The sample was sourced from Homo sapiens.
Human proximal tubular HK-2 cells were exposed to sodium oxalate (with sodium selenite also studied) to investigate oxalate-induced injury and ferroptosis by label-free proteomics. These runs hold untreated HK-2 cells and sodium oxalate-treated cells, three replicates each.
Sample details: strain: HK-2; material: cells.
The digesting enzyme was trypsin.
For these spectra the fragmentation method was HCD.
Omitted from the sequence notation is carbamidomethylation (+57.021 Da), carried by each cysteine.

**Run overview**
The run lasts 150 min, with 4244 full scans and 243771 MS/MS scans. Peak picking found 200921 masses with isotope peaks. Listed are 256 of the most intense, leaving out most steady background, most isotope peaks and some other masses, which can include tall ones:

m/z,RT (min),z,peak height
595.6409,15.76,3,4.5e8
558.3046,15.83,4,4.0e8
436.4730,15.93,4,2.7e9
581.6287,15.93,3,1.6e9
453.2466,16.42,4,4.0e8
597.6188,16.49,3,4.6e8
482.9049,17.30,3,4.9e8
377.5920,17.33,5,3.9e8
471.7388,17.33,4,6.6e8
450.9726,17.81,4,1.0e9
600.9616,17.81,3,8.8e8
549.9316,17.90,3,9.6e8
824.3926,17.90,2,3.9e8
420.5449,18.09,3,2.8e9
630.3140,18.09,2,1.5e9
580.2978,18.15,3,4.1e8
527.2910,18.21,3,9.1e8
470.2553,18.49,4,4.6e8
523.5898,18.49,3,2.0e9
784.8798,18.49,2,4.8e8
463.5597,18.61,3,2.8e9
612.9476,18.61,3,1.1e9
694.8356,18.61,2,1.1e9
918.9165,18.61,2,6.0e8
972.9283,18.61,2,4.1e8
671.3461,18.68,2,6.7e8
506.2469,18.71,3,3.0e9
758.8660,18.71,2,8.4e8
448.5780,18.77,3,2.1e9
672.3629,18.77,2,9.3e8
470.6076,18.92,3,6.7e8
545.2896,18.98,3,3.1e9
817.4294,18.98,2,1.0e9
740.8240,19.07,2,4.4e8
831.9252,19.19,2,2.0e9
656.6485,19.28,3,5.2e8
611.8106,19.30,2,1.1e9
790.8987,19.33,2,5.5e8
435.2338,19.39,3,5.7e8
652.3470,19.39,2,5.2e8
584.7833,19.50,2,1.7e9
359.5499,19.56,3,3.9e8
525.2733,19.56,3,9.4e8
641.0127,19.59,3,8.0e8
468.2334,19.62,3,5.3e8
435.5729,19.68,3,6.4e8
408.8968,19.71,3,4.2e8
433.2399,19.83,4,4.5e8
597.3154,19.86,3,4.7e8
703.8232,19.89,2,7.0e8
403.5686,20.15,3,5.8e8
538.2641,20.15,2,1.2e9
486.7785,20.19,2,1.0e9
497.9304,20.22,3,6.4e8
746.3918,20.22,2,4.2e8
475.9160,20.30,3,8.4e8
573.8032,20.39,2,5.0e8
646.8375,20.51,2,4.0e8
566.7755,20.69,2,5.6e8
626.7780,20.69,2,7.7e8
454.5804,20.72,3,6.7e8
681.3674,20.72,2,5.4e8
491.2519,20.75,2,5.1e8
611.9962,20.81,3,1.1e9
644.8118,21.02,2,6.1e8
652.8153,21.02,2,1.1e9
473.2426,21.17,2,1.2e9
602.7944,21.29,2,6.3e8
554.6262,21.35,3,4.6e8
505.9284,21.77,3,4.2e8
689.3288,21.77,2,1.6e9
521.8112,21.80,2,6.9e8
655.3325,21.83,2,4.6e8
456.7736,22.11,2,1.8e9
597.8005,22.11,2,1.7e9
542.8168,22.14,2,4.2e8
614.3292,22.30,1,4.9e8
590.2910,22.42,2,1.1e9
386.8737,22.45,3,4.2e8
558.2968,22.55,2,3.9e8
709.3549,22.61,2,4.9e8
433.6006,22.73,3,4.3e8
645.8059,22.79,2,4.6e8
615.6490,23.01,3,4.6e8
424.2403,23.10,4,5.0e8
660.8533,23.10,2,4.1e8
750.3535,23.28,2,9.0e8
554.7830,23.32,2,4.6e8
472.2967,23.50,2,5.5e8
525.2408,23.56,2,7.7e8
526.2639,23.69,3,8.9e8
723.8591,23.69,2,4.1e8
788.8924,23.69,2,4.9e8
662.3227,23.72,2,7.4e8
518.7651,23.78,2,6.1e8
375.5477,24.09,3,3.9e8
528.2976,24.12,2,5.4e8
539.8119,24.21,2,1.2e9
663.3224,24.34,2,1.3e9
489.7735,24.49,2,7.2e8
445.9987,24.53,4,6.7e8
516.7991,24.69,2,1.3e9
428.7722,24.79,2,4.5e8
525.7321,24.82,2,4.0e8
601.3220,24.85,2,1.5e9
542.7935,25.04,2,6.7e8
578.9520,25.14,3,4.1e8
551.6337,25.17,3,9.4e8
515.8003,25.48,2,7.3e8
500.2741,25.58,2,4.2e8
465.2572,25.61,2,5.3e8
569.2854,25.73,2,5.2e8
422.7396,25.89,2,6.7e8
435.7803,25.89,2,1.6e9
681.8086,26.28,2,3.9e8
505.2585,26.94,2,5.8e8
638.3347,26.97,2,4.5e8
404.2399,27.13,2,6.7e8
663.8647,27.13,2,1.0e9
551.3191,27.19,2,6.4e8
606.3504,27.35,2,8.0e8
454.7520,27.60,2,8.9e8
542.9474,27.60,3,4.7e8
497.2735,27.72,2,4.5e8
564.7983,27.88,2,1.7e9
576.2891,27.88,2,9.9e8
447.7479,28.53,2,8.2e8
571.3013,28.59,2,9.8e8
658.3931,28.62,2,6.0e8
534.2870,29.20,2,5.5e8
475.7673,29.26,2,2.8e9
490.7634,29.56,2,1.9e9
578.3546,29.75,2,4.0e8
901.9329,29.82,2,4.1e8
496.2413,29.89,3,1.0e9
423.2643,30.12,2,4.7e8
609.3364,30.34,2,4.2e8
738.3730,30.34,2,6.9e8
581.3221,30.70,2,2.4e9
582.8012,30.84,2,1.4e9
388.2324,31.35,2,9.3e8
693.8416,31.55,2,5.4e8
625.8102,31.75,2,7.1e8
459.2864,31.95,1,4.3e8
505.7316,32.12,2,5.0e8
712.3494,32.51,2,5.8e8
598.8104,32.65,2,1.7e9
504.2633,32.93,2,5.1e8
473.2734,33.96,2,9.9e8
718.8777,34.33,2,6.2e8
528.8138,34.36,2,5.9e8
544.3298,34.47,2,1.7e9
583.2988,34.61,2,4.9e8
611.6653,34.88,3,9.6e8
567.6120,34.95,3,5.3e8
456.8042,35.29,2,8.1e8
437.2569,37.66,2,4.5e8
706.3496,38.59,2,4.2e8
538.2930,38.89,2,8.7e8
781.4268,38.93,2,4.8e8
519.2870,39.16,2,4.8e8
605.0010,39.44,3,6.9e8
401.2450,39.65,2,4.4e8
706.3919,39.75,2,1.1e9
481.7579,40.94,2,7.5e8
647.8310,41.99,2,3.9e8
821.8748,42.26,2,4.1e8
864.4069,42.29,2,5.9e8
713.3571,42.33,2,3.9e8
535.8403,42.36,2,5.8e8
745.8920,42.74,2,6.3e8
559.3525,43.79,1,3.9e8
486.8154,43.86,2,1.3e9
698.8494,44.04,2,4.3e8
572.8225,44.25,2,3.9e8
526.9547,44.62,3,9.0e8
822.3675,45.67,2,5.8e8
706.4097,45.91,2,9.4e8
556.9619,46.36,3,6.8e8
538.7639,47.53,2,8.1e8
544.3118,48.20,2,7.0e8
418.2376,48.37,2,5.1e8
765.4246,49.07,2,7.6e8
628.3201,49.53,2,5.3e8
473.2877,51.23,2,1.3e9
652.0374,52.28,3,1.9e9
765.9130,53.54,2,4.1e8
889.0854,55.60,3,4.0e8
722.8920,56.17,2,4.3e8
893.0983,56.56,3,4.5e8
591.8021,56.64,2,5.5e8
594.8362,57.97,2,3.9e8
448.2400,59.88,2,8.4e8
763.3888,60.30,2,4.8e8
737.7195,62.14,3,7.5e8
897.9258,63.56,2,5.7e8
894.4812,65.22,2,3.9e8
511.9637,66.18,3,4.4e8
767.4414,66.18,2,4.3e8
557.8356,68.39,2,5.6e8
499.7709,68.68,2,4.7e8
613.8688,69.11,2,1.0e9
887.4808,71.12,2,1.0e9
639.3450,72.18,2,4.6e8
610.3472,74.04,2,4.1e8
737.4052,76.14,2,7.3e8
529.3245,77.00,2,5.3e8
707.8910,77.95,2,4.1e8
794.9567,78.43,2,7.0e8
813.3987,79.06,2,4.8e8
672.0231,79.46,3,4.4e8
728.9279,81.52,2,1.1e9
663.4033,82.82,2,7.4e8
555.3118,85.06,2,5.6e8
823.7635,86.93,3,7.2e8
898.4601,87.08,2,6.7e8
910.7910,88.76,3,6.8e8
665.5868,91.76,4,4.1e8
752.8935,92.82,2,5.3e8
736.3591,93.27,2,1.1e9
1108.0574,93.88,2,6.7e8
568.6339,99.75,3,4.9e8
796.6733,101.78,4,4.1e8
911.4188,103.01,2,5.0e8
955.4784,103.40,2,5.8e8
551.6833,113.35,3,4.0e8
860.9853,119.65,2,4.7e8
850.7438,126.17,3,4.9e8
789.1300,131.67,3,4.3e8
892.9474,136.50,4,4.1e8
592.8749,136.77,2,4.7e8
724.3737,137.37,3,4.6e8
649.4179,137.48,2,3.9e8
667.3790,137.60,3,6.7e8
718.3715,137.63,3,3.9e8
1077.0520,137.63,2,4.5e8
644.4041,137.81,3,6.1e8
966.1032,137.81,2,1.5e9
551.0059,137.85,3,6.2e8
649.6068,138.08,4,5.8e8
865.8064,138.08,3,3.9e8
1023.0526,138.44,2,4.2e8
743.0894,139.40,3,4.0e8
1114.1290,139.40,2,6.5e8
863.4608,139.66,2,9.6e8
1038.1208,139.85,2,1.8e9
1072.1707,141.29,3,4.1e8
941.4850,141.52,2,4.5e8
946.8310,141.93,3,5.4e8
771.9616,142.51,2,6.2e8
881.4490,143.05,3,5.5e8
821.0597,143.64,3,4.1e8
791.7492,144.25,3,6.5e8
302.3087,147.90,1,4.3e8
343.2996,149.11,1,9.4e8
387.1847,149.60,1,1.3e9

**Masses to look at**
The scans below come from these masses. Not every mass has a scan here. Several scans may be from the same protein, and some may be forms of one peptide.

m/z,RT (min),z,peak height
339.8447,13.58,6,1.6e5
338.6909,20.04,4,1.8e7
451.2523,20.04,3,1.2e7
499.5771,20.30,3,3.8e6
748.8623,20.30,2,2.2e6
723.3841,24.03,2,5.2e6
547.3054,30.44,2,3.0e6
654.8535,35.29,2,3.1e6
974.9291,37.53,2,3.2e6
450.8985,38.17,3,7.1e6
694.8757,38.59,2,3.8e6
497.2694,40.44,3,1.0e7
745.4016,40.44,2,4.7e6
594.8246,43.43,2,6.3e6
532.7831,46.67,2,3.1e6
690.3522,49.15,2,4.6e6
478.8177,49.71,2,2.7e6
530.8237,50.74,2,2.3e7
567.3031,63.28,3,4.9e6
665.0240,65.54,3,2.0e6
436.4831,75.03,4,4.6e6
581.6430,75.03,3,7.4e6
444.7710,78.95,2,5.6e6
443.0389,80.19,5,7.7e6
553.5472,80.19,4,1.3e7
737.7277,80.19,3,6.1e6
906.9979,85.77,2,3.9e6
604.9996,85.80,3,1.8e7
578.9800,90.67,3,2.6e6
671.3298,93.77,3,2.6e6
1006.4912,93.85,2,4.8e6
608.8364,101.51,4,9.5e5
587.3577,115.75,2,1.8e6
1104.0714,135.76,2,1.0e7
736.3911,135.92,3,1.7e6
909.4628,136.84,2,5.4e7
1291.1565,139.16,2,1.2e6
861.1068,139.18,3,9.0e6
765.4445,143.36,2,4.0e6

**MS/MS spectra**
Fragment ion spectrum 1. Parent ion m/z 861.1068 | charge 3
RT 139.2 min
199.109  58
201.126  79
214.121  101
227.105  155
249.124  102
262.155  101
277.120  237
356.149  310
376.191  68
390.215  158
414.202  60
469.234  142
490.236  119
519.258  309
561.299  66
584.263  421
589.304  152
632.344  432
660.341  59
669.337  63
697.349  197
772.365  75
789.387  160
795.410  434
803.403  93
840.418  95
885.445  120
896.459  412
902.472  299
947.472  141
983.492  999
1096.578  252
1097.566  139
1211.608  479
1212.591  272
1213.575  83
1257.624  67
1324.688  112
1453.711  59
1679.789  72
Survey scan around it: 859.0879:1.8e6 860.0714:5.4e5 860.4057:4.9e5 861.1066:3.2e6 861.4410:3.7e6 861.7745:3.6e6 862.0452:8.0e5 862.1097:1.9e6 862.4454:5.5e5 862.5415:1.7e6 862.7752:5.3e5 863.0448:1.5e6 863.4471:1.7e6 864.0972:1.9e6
What it could be: {"FEVNVAELPEEIDISTYIEQSR": 0.99}
Peak annotations: 262.155 is y2, 390.215 is y3, 519.258 is y4, 632.344 is y5, 795.410 is y6, 896.459 is y7, 983.492 is y8, 1096.578 is y9, 1211.608 is y10, 1324.688 is y11, 840.418 is y14(2+), 277.120 is b2, 376.191 is b3, 490.236 is b4, 589.304 is b5, 660.341 is b6, 789.387 is b7, 902.472 is b8, 1257.624 is b11, 772.365 is b7-17, 885.445 is b8-17, 249.124 is a2, 199.109 is int. PE-28, 201.126 is int. IS, 214.121 is int. VN, 227.105 is int. PE, 356.149 is int. PEE, 414.202 is int. NVAE, 469.234 is int. ELPE, 584.263 is int. PEEID, 697.349 is int. PEEIDI

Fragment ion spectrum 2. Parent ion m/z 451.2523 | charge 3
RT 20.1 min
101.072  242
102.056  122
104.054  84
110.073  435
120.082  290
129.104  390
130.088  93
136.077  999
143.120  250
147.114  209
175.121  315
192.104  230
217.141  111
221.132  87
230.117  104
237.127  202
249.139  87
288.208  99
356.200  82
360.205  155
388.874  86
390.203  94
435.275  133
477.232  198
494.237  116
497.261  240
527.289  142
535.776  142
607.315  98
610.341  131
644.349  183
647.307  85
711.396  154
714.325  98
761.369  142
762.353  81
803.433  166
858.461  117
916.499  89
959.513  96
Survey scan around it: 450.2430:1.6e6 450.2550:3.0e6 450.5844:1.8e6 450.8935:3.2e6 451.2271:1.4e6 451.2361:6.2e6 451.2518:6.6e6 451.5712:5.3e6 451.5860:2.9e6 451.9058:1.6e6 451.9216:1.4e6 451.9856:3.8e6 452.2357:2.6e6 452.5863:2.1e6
What it could be: {"GLQHLSSGHFLR": 0.85}
Peak annotations: 175.121 is y1, 288.208 is y2, 435.275 is y3, 803.433 is y7, 916.499 is y8, 527.289 is y9(2+), 143.120 is a2, 101.072 is Q immonium, 110.073 is H immonium, 120.082 is F immonium

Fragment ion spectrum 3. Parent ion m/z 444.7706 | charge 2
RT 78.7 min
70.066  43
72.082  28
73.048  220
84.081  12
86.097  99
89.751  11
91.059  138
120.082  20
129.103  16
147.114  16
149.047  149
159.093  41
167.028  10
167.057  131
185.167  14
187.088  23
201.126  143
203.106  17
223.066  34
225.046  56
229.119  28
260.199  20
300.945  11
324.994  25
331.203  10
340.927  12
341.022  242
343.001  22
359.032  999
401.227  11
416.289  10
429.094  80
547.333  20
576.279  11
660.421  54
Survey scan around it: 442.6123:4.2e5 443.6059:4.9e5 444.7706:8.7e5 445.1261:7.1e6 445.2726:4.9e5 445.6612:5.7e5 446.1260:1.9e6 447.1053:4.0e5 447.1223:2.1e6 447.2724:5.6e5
What it could be: {"DILMGVLK": 0.90}
Peak annotations: 147.114 is y1, 260.199 is y2, 416.289 is y4, 547.333 is y5, 660.421 is y6, 229.119 is b2, 129.103 is y1-18, 201.126 is a2, 72.082 is V immonium, 84.081 is K-17 immonium, 86.097 is L/I immonium

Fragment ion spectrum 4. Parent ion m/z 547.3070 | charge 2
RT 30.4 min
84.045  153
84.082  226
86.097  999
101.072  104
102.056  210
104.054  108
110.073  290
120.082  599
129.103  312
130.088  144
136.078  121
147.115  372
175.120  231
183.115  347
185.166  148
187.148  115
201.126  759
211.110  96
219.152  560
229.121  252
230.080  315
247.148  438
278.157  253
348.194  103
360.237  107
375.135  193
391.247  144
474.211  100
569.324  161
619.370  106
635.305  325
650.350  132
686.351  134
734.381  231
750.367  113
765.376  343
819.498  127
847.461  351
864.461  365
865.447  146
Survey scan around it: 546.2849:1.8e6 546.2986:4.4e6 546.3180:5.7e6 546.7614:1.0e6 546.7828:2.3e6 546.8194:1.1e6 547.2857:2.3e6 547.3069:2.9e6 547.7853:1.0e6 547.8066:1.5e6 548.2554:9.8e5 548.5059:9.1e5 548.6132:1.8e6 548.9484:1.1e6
What it could be: {"FVLVGETGSGK": 0.99}
Peak annotations: 147.115 is y1, 348.194 is y4, 635.305 is y7, 734.381 is y8, 847.461 is y9, 247.148 is b2, 360.237 is b3, 129.103 is y1-18, 130.088 is y1-17, 219.152 is a2, 84.045 is E-18 immonium, 84.082 is K-17 immonium, 86.097 is L/I immonium, 102.056 is E immonium, 120.082 is F immonium

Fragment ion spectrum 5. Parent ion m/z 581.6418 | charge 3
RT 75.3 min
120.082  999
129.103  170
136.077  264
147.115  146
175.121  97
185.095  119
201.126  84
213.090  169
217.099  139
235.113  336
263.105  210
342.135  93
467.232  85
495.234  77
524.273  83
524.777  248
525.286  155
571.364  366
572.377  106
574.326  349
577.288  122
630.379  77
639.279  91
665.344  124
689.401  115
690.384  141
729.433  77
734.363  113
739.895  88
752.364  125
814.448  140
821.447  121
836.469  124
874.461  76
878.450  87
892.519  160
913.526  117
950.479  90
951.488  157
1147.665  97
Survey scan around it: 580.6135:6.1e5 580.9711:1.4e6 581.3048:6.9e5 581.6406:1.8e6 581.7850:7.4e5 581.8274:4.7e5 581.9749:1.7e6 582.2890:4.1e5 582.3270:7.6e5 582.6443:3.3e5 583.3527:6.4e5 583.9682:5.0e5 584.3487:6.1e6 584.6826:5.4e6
What it could be: {"DGDHLTLLNVYHAFK": 0.90}
Peak annotations: 147.115 is y1, 665.344 is y5, 878.450 is y7, 814.448 is y14(2+), 639.279 is b6, 752.364 is b7, 129.103 is y1-18, 734.363 is b7-18, 467.232 is int. DHLT, 120.082 is F immonium, 136.077 is Y immonium

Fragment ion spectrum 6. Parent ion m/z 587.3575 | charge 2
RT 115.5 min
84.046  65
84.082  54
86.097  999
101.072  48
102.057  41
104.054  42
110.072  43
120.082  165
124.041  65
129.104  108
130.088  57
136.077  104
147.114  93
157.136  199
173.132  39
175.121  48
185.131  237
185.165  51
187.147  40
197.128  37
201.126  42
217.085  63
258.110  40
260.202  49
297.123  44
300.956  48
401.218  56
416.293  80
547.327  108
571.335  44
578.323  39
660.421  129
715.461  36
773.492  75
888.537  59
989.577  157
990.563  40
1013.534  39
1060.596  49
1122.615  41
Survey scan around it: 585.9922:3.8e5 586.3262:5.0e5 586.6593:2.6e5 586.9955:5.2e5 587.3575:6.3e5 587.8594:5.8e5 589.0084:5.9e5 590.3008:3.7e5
Against scan 3, the neutral mass is about 285.17 Da heavier. Shared peaks include that scan's y1, y2, y4, y5 and y6.
What it could be: {"LATDILMGVLK": 0.99}
Peak annotations: 147.114 is y1, 260.202 is y2, 416.293 is y4, 547.327 is y5, 660.421 is y6, 773.492 is y7, 888.537 is y8, 989.577 is y9, 1060.596 is y10, 185.131 is b2, 129.104 is y1-18, 130.088 is y1-17, 157.136 is a2, 217.085 is int. TD, 84.082 is K-17 immonium, 86.097 is L/I immonium, 104.054 is M immonium

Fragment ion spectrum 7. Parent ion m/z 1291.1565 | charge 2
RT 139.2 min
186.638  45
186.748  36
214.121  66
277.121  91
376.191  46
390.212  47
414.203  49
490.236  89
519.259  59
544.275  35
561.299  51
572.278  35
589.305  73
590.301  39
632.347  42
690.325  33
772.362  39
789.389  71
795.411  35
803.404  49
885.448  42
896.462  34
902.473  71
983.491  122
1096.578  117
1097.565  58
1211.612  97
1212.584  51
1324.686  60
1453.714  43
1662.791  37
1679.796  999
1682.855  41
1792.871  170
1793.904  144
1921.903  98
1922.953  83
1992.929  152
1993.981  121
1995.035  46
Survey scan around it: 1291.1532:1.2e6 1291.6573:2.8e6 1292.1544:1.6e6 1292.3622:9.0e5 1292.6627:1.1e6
Same neutral mass as scan 1, at another charge and at about the same time. The peaks in common include scan 1's y4, y5, y6, y7, y8, y9, y10 and y11.
What it could be: {"FEVNVAELPEEIDISTYIEQSR": 0.99}
Peak annotations: 390.212 is y3, 519.259 is y4, 632.347 is y5, 795.411 is y6, 896.462 is y7, 983.491 is y8, 1096.578 is y9, 1211.612 is y10, 1324.686 is y11, 1453.714 is y12, 277.121 is b2, 376.191 is b3, 490.236 is b4, 589.305 is b5, 789.389 is b7, 902.473 is b8, 1662.791 is y14-17, 572.278 is b5-17, 772.362 is b7-17, 885.448 is b8-17, 214.121 is int. VN, 414.203 is int. NVAE

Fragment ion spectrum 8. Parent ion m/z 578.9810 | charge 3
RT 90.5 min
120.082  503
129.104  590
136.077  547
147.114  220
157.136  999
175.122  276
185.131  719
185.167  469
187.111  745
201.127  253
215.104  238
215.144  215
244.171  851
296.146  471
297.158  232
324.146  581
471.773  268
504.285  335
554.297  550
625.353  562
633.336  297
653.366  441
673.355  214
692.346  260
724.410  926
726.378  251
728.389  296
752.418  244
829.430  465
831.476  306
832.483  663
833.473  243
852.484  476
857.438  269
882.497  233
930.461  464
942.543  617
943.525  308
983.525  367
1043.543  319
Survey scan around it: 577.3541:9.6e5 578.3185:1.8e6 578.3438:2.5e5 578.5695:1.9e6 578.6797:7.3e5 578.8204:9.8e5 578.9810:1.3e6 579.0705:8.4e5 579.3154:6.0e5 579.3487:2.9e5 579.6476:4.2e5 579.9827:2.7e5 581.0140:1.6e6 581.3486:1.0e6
What it could be: {"ALVTGYFMQVAHLER": 0.99}
Peak annotations: 175.122 is y1, 625.353 is y5, 852.484 is y7, 983.525 is y8, 726.378 is y12(2+), 185.131 is b2, 752.418 is b7, 157.136 is a2, 724.410 is a7, 120.082 is F immonium, 136.077 is Y immonium

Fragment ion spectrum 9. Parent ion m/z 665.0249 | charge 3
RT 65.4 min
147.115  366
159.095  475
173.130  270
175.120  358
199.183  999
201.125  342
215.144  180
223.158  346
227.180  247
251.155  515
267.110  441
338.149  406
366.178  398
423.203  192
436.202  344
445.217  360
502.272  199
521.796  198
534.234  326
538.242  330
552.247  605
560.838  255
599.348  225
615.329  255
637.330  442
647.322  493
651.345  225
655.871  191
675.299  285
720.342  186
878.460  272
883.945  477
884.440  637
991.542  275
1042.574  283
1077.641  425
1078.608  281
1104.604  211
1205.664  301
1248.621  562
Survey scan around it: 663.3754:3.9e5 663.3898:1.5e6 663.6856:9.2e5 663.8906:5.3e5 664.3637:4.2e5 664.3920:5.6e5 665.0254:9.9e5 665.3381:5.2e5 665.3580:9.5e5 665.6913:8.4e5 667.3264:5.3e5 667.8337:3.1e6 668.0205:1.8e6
What it could be: {"HIDGDHLTLLNVYHAFK": 0.99}
Peak annotations: 147.115 is y1, 502.272 is y4, 878.460 is y7, 991.542 is y8, 1104.604 is y9, 1205.664 is y10, 251.155 is b2, 366.178 is b3, 423.203 is b4, 675.299 is b6, 338.149 is b6(2+), 445.217 is b8(2+), 615.329 is b11(2+), 436.202 is b8-18(2+), 223.158 is a2

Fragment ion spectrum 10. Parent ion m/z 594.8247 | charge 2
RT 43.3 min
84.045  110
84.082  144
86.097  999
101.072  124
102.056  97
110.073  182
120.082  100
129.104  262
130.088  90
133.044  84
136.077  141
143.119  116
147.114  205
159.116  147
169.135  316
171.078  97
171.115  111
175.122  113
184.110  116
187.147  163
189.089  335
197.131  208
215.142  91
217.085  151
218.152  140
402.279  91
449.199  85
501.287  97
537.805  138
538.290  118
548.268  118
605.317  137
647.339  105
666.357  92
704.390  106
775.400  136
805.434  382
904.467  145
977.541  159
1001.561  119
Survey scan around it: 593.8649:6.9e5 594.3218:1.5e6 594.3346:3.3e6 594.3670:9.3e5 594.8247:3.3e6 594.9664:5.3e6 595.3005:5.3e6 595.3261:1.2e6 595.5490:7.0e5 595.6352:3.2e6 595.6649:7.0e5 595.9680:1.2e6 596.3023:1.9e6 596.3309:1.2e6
What it could be: {"NPPTLVGDFTK": 0.65}
Peak annotations: 147.114 is y1, 666.357 is y6, 977.541 is y9, 537.805 is y10(2+), 129.104 is y1-18, 130.088 is y1-17, 184.110 is a2, 84.082 is K-17 immonium, 86.097 is L/I immonium, 120.082 is F immonium

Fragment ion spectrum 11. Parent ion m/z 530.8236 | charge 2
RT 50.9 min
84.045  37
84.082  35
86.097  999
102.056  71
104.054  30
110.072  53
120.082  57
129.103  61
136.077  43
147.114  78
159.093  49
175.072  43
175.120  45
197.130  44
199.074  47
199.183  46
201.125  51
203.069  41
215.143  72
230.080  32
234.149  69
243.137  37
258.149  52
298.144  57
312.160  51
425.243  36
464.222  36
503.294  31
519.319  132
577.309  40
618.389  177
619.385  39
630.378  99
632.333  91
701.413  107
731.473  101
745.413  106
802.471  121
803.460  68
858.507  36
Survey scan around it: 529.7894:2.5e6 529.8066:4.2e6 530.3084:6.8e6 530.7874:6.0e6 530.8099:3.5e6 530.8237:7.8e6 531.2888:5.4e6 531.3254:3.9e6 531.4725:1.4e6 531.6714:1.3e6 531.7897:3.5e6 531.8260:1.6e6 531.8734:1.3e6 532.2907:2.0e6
What it could be: {"ESLLVTAISK": 0.99}
Peak annotations: 147.114 is y1, 234.149 is y2, 519.319 is y5, 618.389 is y6, 731.473 is y7, 129.103 is y1-18, 199.074 is b2-18, 312.160 is b3-18, 425.243 is b4-18, 102.056 is a1, 201.125 is int. SL, 84.045 is E-18 immonium, 84.082 is K-17 immonium, 86.097 is L/I immonium

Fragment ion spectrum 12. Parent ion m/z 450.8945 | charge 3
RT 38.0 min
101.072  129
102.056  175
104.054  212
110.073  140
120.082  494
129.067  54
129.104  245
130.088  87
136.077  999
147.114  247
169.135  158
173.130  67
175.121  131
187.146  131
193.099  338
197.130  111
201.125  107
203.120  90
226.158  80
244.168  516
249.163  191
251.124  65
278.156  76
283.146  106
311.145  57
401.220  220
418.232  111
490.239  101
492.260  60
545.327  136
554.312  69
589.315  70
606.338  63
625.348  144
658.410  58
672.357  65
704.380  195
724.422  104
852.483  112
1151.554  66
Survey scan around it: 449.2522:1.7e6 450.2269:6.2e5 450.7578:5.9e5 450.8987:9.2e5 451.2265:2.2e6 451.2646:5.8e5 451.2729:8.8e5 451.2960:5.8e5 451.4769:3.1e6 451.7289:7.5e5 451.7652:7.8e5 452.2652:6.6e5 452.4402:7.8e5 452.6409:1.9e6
Compared with scan 8, the neutral mass is about 384.26 Da lighter. The peaks in common include scan 8's y1, y5 and y7.
What it could be: {"GYFMQVAHLER": 0.80}
Peak annotations: 175.121 is y1, 554.312 is y4, 625.348 is y5, 724.422 is y6, 852.483 is y7, 492.260 is y8(2+), 418.232 is y7-17(2+), 193.099 is a2, 283.146 is int. YF-28, 311.145 is int. YF, 101.072 is Q immonium, 102.056 is E immonium, 104.054 is M immonium, 110.073 is H immonium, 120.082 is F immonium, 136.077 is Y immonium

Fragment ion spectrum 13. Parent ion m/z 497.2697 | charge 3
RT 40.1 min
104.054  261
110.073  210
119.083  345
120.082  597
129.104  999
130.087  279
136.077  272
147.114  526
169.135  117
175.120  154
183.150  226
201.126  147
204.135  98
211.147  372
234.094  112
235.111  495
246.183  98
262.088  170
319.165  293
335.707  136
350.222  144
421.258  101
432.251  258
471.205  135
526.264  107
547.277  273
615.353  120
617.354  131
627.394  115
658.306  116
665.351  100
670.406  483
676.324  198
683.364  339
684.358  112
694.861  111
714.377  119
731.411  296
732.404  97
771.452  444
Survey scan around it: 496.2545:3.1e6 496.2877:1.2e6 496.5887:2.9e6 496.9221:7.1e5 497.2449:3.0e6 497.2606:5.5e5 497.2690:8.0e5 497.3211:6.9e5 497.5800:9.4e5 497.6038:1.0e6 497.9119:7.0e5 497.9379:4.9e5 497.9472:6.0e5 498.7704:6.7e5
What it could be: {"TCTDIKPEWLVK": 0.90}
Peak annotations: 147.114 is y1, 246.183 is y2, 771.452 is y6, 694.861 is y11(2+), 262.088 is b2, 129.104 is y1-18, 130.087 is y1-17, 234.094 is a2
Likely also present: IVHAFDMEDLGDK (3+, m/z 497.24): 319.165 is y3, 350.222 is b3, 421.258 is b4, 432.251 is y4, 547.277 is y5, 676.324 is y6

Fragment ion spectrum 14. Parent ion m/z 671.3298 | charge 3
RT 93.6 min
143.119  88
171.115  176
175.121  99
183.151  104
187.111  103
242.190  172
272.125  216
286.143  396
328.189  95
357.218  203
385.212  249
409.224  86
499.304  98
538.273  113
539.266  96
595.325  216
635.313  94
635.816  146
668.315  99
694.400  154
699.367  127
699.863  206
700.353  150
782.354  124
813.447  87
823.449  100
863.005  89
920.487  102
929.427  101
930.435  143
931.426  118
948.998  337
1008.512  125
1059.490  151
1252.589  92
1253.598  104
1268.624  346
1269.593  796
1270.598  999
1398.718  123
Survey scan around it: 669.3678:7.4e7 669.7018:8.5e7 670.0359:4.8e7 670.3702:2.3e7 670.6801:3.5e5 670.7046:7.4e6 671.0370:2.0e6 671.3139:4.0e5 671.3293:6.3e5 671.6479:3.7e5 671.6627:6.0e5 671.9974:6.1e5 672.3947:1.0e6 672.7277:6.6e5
What it could be: {"VADEMDVMLGQEVGYSIR": 0.90}
Peak annotations: 175.121 is y1, 595.325 is y5, 694.400 is y6, 823.449 is y7, 1008.512 is y9, 171.115 is b2, 286.143 is b3, 143.119 is a2

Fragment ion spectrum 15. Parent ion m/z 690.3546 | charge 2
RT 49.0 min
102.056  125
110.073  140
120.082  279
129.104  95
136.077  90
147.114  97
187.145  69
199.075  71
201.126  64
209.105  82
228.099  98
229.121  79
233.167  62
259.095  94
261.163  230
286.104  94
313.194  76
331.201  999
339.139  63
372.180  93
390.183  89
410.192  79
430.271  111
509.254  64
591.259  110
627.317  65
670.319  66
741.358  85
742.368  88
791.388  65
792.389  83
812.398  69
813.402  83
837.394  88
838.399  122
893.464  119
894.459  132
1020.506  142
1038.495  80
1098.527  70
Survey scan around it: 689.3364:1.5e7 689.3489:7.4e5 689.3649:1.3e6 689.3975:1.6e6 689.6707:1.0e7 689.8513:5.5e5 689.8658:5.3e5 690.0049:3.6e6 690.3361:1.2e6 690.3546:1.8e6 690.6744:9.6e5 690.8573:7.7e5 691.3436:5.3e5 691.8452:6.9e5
What it could be: {"VEIFYTPEPER": 0.45}
Peak annotations: 627.317 is y5, 1038.495 is y8, 229.121 is b2, 201.126 is a2, 102.056 is E immonium, 120.082 is F immonium, 136.077 is Y immonium

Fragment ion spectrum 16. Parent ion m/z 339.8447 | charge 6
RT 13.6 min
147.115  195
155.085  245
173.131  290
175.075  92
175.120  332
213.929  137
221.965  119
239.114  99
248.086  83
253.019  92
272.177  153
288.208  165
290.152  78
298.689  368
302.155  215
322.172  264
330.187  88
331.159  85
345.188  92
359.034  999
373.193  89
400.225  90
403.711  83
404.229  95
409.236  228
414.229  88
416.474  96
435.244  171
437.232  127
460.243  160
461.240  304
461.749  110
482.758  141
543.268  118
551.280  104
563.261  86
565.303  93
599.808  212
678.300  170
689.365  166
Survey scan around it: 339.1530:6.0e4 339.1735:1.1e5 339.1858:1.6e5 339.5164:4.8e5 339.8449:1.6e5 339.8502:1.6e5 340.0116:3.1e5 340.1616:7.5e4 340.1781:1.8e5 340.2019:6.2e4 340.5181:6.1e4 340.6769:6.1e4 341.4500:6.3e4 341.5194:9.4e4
What it could be: {"PGFAPTHQPHHCAPARPR": 0.90}
Peak annotations: 175.120 is y1, 272.177 is y2, 298.689 is y5(2+), 414.229 is y7(2+), 482.758 is y8(2+), 322.172 is y8(3+), 551.280 is y9(2+), 599.808 is y10(2+), 155.085 is b2, 302.155 is b3, 373.193 is b4

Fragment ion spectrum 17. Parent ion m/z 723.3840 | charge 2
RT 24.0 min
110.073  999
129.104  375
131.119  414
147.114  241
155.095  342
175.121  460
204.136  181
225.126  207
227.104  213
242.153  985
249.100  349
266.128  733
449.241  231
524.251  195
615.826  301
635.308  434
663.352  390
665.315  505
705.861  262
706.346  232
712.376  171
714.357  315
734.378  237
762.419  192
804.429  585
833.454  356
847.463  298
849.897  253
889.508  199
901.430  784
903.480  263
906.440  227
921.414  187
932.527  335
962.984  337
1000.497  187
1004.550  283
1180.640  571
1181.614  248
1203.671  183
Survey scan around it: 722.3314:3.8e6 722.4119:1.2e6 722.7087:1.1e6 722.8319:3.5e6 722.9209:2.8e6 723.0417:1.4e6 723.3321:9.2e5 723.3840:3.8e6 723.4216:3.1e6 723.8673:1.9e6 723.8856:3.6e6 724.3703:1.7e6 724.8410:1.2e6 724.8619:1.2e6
Compared with scan 4, this peptide measures about 352.15 Da heavier. The peaks in common include scan 4's y1, y7, y8 and y9.
What it could be: {"HQSFVLVGETGSGK": 0.99}
Peak annotations: 147.114 is y1, 204.136 is y2, 449.241 is y5, 635.308 is y7, 734.378 is y8, 847.463 is y9, 1180.640 is y12, 266.128 is b2, 129.104 is y1-18, 249.100 is b2-17, 110.073 is H immonium

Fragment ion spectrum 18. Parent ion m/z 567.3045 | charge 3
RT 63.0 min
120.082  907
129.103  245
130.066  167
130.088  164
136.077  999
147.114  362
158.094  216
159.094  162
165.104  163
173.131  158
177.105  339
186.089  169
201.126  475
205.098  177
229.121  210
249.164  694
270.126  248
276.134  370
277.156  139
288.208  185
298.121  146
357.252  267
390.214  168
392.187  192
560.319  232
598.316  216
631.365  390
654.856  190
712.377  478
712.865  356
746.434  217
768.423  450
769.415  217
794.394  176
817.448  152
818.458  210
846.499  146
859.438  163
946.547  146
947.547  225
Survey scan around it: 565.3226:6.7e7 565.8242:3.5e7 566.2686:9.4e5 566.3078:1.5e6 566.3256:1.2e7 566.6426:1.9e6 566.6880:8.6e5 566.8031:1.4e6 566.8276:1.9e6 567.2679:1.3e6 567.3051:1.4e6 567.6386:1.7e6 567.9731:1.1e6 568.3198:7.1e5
What it could be: {"LYDLADQLHAAVGASR": 0.90}
Peak annotations: 390.214 is y4, 560.319 is y6, 631.365 is y7, 768.423 is y8, 598.316 is y12(2+), 654.856 is y13(2+), 712.377 is y14(2+), 277.156 is b2, 392.187 is b3, 158.094 is y1-17, 249.164 is a2, 136.077 is Y immonium

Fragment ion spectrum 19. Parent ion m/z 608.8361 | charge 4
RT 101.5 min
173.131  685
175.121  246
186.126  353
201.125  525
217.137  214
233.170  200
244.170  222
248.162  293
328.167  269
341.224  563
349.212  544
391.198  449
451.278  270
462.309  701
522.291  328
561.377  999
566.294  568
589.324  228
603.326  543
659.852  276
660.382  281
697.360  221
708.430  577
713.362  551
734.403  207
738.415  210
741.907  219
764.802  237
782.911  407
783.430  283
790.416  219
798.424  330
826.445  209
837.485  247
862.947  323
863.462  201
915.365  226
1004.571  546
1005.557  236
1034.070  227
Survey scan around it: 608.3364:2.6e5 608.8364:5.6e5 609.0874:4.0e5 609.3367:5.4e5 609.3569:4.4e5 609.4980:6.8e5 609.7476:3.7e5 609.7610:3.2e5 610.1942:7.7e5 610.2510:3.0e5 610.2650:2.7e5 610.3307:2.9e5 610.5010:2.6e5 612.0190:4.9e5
What it could be: {"TVLDHKPEWVLYNEFVLTTK": 0.90}
Peak annotations: 248.162 is y2, 349.212 is y3, 561.377 is y5, 708.430 is y6, 837.485 is y7, 201.125 is b2, 566.294 is b5, 603.326 is b10(2+), 659.852 is b11(2+), 798.424 is b13(2+), 862.947 is b14(2+), 173.131 is a2, 391.198 is int. LYN

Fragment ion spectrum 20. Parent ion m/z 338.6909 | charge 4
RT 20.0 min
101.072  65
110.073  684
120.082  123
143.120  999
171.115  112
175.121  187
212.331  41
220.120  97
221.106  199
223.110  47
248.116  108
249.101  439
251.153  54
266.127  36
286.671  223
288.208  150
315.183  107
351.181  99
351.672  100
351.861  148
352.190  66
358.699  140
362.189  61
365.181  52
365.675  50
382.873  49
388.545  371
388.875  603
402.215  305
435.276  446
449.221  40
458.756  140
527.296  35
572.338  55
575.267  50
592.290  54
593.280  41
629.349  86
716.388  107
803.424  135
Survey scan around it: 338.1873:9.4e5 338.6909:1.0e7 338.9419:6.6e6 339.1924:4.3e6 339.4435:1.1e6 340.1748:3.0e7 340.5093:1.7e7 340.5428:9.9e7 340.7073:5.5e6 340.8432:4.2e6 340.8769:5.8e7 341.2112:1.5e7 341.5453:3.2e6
The same neutral mass as scan 2, at another charge and at about the same time. The peaks in common include scan 2's y1, y2, y3, y7 and y9(2+).
What it could be: {"GLQHLSSGHFLR": 0.99}
Peak annotations: 175.121 is y1, 288.208 is y2, 435.276 is y3, 572.338 is y4, 286.671 is y4(2+), 315.183 is y5(2+), 716.388 is y6, 358.699 is y6(2+), 803.424 is y7, 402.215 is y7(2+), 458.756 is y8(2+), 527.296 is y9(2+), 351.861 is y9(3+), 171.115 is b2, 143.120 is a2, 251.153 is int. HL, 266.127 is int. QH, 101.072 is Q immonium, 110.073 is H immonium, 120.082 is F immonium

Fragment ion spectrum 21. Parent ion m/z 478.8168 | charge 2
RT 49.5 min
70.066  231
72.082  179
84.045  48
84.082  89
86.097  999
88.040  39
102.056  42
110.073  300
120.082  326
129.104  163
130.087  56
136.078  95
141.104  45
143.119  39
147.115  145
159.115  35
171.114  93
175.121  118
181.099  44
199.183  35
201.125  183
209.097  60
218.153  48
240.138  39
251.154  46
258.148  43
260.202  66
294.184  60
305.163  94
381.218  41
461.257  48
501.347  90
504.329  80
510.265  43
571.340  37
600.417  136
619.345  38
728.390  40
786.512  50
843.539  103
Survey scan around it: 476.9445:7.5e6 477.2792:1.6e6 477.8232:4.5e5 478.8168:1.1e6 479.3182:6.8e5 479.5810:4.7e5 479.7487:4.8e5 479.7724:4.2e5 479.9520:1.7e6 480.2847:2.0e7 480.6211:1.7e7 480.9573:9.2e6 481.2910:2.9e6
What it could be: {"LGSVVLQLK": 0.99}
Peak annotations: 147.115 is y1, 260.202 is y2, 501.347 is y4, 600.417 is y5, 786.512 is y7, 843.539 is y8, 171.114 is b2, 258.148 is b3, 129.104 is y1-18, 130.087 is y1-17, 240.138 is b3-18, 143.119 is a2, 72.082 is V immonium, 84.045 is Q-17 immonium, 84.082 is K-17 immonium, 86.097 is L/I immonium

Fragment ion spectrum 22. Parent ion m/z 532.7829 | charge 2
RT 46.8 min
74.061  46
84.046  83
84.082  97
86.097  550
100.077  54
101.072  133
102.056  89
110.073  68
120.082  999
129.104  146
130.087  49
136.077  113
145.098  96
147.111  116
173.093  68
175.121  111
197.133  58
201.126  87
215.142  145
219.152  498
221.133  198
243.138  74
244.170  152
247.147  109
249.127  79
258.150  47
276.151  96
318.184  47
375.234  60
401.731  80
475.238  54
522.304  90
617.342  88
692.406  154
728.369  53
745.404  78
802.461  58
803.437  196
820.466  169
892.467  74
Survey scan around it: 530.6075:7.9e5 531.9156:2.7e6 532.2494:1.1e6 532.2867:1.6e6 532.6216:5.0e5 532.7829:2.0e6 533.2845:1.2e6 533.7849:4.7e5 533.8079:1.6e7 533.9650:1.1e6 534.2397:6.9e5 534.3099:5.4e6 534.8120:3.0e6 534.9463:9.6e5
What it could be: {"ATFQMELPK": 0.99}
Peak annotations: 147.111 is y1, 244.170 is y2, 617.342 is y5, 745.404 is y6, 892.467 is y7, 173.093 is b2, 129.104 is y1-18, 130.087 is y1-17, 728.369 is y6-17, 145.098 is a2, 215.142 is int. EL-28, 221.133 is int. TF-28, 243.138 is int. EL, 249.127 is int. TF, 74.061 is T immonium, 84.046 is E-18 immonium, 84.082 is K-17 immonium, 86.097 is L/I immonium, 101.072 is Q immonium, 102.056 is E immonium, 120.082 is F immonium

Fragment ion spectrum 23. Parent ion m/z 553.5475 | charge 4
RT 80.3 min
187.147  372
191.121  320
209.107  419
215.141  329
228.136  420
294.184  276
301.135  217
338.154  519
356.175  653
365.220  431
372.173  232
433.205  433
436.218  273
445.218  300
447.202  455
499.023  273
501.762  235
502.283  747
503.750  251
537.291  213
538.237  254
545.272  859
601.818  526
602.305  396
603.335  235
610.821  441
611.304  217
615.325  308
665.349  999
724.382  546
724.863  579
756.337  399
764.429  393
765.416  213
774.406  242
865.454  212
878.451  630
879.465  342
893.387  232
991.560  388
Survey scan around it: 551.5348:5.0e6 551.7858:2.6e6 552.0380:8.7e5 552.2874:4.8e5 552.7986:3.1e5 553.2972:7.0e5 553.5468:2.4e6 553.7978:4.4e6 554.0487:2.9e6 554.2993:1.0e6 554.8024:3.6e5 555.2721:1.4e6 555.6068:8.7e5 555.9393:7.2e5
Relative to scan 9, the neutral mass is about 218.11 Da heavier. The peaks in common include scan 9's y4, y7 and y8. Moved by the same mass, divided by the ion's charge: that scan's b6 to 893.387 (b8 here), b6(2+) to 447.202 (b8(2+) here), b11(2+) to 724.382 (b13(2+) here), y1 to 365.220 (y3 here).
What it could be: {"FAHIDGDHLTLLNVYHAFK": 0.99}
Peak annotations: 294.184 is y2, 365.220 is y3, 502.283 is y4, 665.349 is y5, 764.429 is y6, 878.451 is y7, 991.560 is y8, 603.335 is y10(2+), 356.175 is b3, 756.337 is b7, 893.387 is b8, 447.202 is b8(2+), 503.750 is b9(2+), 610.821 is b11(2+), 724.382 is b13(2+), 545.272 is b10-18(2+), 601.818 is b11-18(2+), 191.121 is a2

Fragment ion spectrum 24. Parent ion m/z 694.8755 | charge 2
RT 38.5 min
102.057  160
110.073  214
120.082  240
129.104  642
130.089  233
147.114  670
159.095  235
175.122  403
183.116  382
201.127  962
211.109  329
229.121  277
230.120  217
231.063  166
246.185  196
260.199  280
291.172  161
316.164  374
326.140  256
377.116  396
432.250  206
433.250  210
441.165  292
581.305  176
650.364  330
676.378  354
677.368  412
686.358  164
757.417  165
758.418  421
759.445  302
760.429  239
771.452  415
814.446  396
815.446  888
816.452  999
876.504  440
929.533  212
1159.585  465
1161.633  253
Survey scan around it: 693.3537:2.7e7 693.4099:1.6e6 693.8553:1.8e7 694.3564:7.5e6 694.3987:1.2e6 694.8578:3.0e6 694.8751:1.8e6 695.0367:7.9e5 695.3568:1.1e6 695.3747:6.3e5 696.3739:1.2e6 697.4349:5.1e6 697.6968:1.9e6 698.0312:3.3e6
Relative to scan 13, this peptide measures about 101.05 Da lighter. Recurring here: scan 13's y1, y2 and y6.
What it could be: {"CTDIKPEWLVK": 0.55}
Peak annotations: 147.114 is y1, 246.185 is y2, 771.452 is y6, 377.116 is b3, 129.104 is y1-18, 130.089 is y1-17, 686.358 is prec-17(2+), 102.057 is E immonium

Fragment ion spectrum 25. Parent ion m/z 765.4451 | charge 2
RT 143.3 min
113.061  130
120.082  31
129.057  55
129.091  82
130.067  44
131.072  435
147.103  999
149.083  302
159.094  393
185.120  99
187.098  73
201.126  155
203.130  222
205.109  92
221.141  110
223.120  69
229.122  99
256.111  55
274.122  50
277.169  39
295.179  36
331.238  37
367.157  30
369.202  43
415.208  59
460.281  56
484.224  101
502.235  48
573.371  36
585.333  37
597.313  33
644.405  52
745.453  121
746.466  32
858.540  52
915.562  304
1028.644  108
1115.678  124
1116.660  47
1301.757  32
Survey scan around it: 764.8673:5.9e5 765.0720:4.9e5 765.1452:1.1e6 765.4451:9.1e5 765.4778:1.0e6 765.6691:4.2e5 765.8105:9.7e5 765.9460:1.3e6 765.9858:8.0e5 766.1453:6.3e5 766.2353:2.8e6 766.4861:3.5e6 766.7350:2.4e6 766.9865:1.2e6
What it could be: {"DIWSLGITAIELAK": 0.99}
Peak annotations: 331.238 is y3, 460.281 is y4, 573.371 is y5, 644.405 is y6, 745.453 is y7, 858.540 is y8, 915.562 is y9, 1028.644 is y10, 1115.678 is y11, 1301.757 is y12, 229.122 is b2, 502.235 is b4, 484.224 is b4-18, 597.313 is b5-18, 201.126 is a2, 159.094 is W immonium

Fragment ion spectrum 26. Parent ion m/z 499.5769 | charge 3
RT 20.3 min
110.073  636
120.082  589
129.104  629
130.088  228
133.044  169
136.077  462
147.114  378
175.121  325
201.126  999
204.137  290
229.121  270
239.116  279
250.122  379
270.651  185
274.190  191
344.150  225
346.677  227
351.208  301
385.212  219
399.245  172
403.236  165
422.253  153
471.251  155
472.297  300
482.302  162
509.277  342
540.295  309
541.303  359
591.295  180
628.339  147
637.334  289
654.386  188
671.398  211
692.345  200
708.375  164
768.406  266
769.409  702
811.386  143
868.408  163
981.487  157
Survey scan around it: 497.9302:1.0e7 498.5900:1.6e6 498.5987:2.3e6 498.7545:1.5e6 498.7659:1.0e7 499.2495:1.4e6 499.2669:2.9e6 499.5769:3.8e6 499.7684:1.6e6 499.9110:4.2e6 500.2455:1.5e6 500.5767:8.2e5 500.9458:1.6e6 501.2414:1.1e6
What it could be: {"NYTHICAGASAFGK": 0.99}
Peak annotations: 147.114 is y1, 204.137 is y2, 351.208 is y3, 509.277 is y5, 637.334 is y7, 708.375 is y8, 868.408 is y9, 981.487 is y10, 129.104 is y1-18, 130.088 is y1-17, 250.122 is a2, 110.073 is H immonium, 120.082 is F immonium, 133.044 is C(cam) immonium, 136.077 is Y immonium

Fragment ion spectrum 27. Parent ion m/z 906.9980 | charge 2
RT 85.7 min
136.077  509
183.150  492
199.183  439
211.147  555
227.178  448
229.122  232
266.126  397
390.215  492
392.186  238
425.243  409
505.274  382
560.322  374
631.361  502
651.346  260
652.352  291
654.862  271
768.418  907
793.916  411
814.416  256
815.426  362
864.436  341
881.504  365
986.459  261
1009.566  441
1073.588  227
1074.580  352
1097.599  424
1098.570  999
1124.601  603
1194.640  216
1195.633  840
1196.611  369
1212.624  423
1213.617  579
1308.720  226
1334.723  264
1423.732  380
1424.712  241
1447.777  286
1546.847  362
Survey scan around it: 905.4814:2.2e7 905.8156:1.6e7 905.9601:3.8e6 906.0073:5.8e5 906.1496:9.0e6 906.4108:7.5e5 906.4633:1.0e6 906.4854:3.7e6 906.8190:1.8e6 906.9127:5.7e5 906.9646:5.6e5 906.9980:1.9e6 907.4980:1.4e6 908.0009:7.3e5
Against scan 18, the neutral mass is about 113.09 Da heavier. Shared peaks include scan 18's y4, y6, y7, y8 and y13(2+). Shifted by that mass: scan 18's b3 to 505.274 (b4 here).
What it could be: {"LLYDLADQLHAAVGASR": 0.99}
Peak annotations: 390.215 is y4, 560.322 is y6, 631.361 is y7, 768.418 is y8, 881.504 is y9, 1009.566 is y10, 1124.601 is y11, 1195.633 is y12, 1308.720 is y13, 654.862 is y13(2+), 1423.732 is y14, 793.916 is y15(2+), 227.178 is b2, 505.274 is b4, 199.183 is a2, 229.122 is int. DL, 392.186 is int. LYD, 136.077 is Y immonium

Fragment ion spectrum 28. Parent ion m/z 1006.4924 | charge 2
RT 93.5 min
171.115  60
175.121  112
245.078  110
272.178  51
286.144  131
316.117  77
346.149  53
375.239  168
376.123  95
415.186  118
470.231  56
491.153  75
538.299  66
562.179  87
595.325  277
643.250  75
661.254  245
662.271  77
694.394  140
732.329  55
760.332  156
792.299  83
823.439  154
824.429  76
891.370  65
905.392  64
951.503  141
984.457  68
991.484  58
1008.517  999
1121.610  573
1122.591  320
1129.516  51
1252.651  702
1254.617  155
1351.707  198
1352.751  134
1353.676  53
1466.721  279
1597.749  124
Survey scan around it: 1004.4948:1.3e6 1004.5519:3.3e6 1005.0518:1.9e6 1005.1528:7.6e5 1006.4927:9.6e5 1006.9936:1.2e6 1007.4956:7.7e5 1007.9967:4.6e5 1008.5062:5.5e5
The same neutral mass as scan 14, in a different charge state and at about the same time. The peaks in common include scan 14's b2, b3, y1, y5, y6, y7 and y9.
What it could be: {"VADEMDVMLGQEVGYSIR": 0.99}
Peak annotations: 175.121 is y1, 375.239 is y3, 538.299 is y4, 595.325 is y5, 694.394 is y6, 823.439 is y7, 951.503 is y8, 1008.517 is y9, 1121.610 is y10, 1252.651 is y11, 1351.707 is y12, 1466.721 is y13, 171.115 is b2, 286.144 is b3, 415.186 is b4, 661.254 is b6, 760.332 is b7, 891.370 is b8, 991.484 is y9-17, 643.250 is b6-18, 732.329 is a7, 245.078 is int. DE, 316.117 is int. ADE, 346.149 is int. MDV, 376.123 is int. DEM

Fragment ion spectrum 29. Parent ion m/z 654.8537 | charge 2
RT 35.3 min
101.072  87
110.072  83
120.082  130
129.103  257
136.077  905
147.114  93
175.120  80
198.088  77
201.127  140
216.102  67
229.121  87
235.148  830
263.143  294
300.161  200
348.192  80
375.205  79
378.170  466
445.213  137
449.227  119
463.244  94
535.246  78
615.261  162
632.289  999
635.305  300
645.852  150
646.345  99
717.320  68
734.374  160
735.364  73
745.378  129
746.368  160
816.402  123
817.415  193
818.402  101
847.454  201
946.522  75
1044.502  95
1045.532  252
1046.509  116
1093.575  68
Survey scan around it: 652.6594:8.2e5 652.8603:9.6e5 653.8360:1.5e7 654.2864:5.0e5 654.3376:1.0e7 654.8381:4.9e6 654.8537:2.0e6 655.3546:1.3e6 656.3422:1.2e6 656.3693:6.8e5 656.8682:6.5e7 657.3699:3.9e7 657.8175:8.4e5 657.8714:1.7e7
Against scan 17, the neutral mass is about 137.06 Da lighter. Shared peaks include scan 17's y1, y7, y8 and y9.
What it could be: {"QSFVLVGETGSGK": 0.99}
Peak annotations: 147.114 is y1, 348.192 is y4, 449.227 is y5, 635.305 is y7, 734.374 is y8, 847.454 is y9, 946.522 is y10, 1093.575 is y11, 216.102 is b2, 129.103 is y1-18, 198.088 is b2-18, 445.213 is b4-17, 101.072 is a1, 645.852 is prec-18(2+), 646.345 is prec-17(2+), 120.082 is F immonium

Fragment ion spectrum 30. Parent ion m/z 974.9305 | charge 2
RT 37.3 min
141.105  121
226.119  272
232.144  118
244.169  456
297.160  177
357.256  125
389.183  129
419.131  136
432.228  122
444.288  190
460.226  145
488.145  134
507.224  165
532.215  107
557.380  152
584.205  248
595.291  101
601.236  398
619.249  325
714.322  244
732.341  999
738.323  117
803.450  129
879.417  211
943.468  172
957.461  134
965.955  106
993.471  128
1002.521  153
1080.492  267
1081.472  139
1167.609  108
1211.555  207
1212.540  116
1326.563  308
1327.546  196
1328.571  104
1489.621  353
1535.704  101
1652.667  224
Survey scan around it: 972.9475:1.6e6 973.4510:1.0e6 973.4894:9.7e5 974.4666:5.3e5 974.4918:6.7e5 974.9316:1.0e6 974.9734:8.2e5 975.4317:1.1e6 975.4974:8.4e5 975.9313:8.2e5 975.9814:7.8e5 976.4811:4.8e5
What it could be: {"APQYYDMSNFPQCEAK": 0.99}
Peak annotations: 507.224 is y4, 732.341 is y6, 879.417 is y7, 993.471 is y8, 1080.492 is y9, 1211.555 is y10, 1326.563 is y11, 1489.621 is y12, 1652.667 is y13, 297.160 is b3, 460.226 is b4, 738.323 is b6, 714.322 is y6-18, 141.105 is a2, 432.228 is a4

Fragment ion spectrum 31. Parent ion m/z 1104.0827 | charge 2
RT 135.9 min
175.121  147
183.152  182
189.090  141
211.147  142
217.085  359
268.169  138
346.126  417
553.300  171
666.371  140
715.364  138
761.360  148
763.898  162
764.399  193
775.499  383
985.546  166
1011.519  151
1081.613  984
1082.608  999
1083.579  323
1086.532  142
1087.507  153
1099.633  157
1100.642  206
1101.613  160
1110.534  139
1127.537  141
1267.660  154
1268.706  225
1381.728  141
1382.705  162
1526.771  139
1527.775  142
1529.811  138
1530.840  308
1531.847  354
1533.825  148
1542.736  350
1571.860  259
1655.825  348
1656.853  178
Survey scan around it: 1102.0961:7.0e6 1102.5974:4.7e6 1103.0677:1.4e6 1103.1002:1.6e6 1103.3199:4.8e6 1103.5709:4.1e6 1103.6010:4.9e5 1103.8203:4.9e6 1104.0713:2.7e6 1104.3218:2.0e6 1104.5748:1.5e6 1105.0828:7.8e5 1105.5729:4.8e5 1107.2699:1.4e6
What it could be: {"GEPLGVICNWPPALESALQR": 0.90}
Peak annotations: 175.121 is y1, 1081.613 is y10, 1267.660 is y11, 1381.728 is y12, 553.300 is b6, 666.371 is b7, 1082.608 is y10 isotope

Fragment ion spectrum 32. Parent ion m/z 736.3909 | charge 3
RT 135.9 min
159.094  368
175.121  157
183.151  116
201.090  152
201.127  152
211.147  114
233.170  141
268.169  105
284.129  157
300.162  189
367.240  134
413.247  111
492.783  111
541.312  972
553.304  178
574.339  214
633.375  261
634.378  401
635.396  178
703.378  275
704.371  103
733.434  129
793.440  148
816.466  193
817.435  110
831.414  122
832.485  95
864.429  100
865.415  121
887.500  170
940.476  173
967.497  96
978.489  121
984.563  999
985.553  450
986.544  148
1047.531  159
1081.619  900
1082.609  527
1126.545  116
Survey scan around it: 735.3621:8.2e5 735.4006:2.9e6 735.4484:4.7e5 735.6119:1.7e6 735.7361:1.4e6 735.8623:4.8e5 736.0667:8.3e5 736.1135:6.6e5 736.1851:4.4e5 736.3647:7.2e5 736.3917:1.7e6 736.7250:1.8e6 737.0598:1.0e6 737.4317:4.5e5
The same neutral mass as scan 31, at another charge and at about the same time. The peaks in common include that scan's b6, y1 and y10.
What it could be: {"GEPLGVICNWPPALESALQR": 0.90}
Peak annotations: 175.121 is y1, 574.339 is y5, 703.378 is y6, 816.466 is y7, 887.500 is y8, 984.563 is y9, 492.783 is y9(2+), 1081.619 is y10, 541.312 is y10(2+), 284.129 is b3, 553.304 is b6, 940.476 is b9, 1126.545 is b10, 183.151 is int. PL-28, 211.147 is int. PL, 268.169 is int. PLG, 367.240 is int. PLGV, 159.094 is W immonium

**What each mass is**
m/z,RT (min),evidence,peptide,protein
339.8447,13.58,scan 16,PGFAPTHQPHHCAPARPR,LTBP4
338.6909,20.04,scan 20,GLQHLSSGHFLR,AK4
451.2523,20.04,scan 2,GLQHLSSGHFLR,AK4
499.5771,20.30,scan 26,NYTHICAGASAFGK,ETFA
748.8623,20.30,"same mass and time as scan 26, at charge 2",NYTHICAGASAFGK,ETFA
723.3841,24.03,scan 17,HQSFVLVGETGSGK,DHX15
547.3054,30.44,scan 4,FVLVGETGSGK,DHX15
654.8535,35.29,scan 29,QSFVLVGETGSGK,DHX15
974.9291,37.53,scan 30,APQYYDMSNFPQCEAK,DHX15
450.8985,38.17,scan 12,GYFMQVAHLER (uncertain),"DHX15, if the peptide is right"
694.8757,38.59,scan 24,CTDIKPEWLVK (uncertain),"DHX15, if the peptide is right"
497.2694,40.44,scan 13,TCTDIKPEWLVK,DHX15
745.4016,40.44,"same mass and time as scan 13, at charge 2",TCTDIKPEWLVK,DHX15
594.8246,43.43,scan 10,NPPTLVGDFTK (uncertain),"STK26, if the peptide is right"
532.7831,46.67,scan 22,ATFQMELPK,"ITIH4 of Bos taurus, a contaminant"
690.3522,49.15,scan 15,VEIFYTPEPER (only a guess),"DHX15, if the peptide is right"
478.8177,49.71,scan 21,LGSVVLQLK,DHX15
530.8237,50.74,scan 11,ESLLVTAISK,DHX15
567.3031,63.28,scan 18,LYDLADQLHAAVGASR,ETFA
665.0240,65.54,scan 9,HIDGDHLTLLNVYHAFK,DHX15
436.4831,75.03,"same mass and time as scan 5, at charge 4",DGDHLTLLNVYHAFK,DHX15
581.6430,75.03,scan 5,DGDHLTLLNVYHAFK,DHX15
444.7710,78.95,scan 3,DILMGVLK,DHX15
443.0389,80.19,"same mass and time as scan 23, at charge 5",FAHIDGDHLTLLNVYHAFK,DHX15
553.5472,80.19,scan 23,FAHIDGDHLTLLNVYHAFK,DHX15
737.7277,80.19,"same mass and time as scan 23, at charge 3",FAHIDGDHLTLLNVYHAFK,DHX15
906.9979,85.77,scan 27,LLYDLADQLHAAVGASR,ETFA
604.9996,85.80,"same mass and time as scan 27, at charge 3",LLYDLADQLHAAVGASR,ETFA
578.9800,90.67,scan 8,ALVTGYFMQVAHLER,DHX15
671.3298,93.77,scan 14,VADEMDVMLGQEVGYSIR,DHX15
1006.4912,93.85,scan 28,VADEMDVMLGQEVGYSIR,DHX15
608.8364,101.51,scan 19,TVLDHKPEWVLYNEFVLTTK,DHX15
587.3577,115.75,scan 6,LATDILMGVLK,DHX15
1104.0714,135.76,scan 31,GEPLGVICNWPPALESALQR,DIP2B
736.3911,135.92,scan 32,GEPLGVICNWPPALESALQR,DIP2B
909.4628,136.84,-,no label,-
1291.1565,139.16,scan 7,FEVNVAELPEEIDISTYIEQSR,DDX39A
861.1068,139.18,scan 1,FEVNVAELPEEIDISTYIEQSR,DDX39A
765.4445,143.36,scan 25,DIWSLGITAIELAK,STK26 (or a close relative)

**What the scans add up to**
- Scans 3, 4, 5, 6, 8, 9, 11, 13, 14, 17, 19, 21, 23, 28, 29 and 30: 15 peptides of ATP-dependent RNA helicase DHX15 (DHX15, O43143). These scans cover residues 153-166, 205-222, 267-277, 454-463, 507-515, 617-635, 692-706, 725-744, 749-760 and 762-777 of its 795 residues. Scans 12, 15 and 24 may belong here too.
- Scans 18, 26 and 27: 3 peptides of Electron transfer flavoprotein subunit alpha, mitochondrial (ETFA, P13804). These scans cover residues 104-117 and 233-249 of its 333 residues.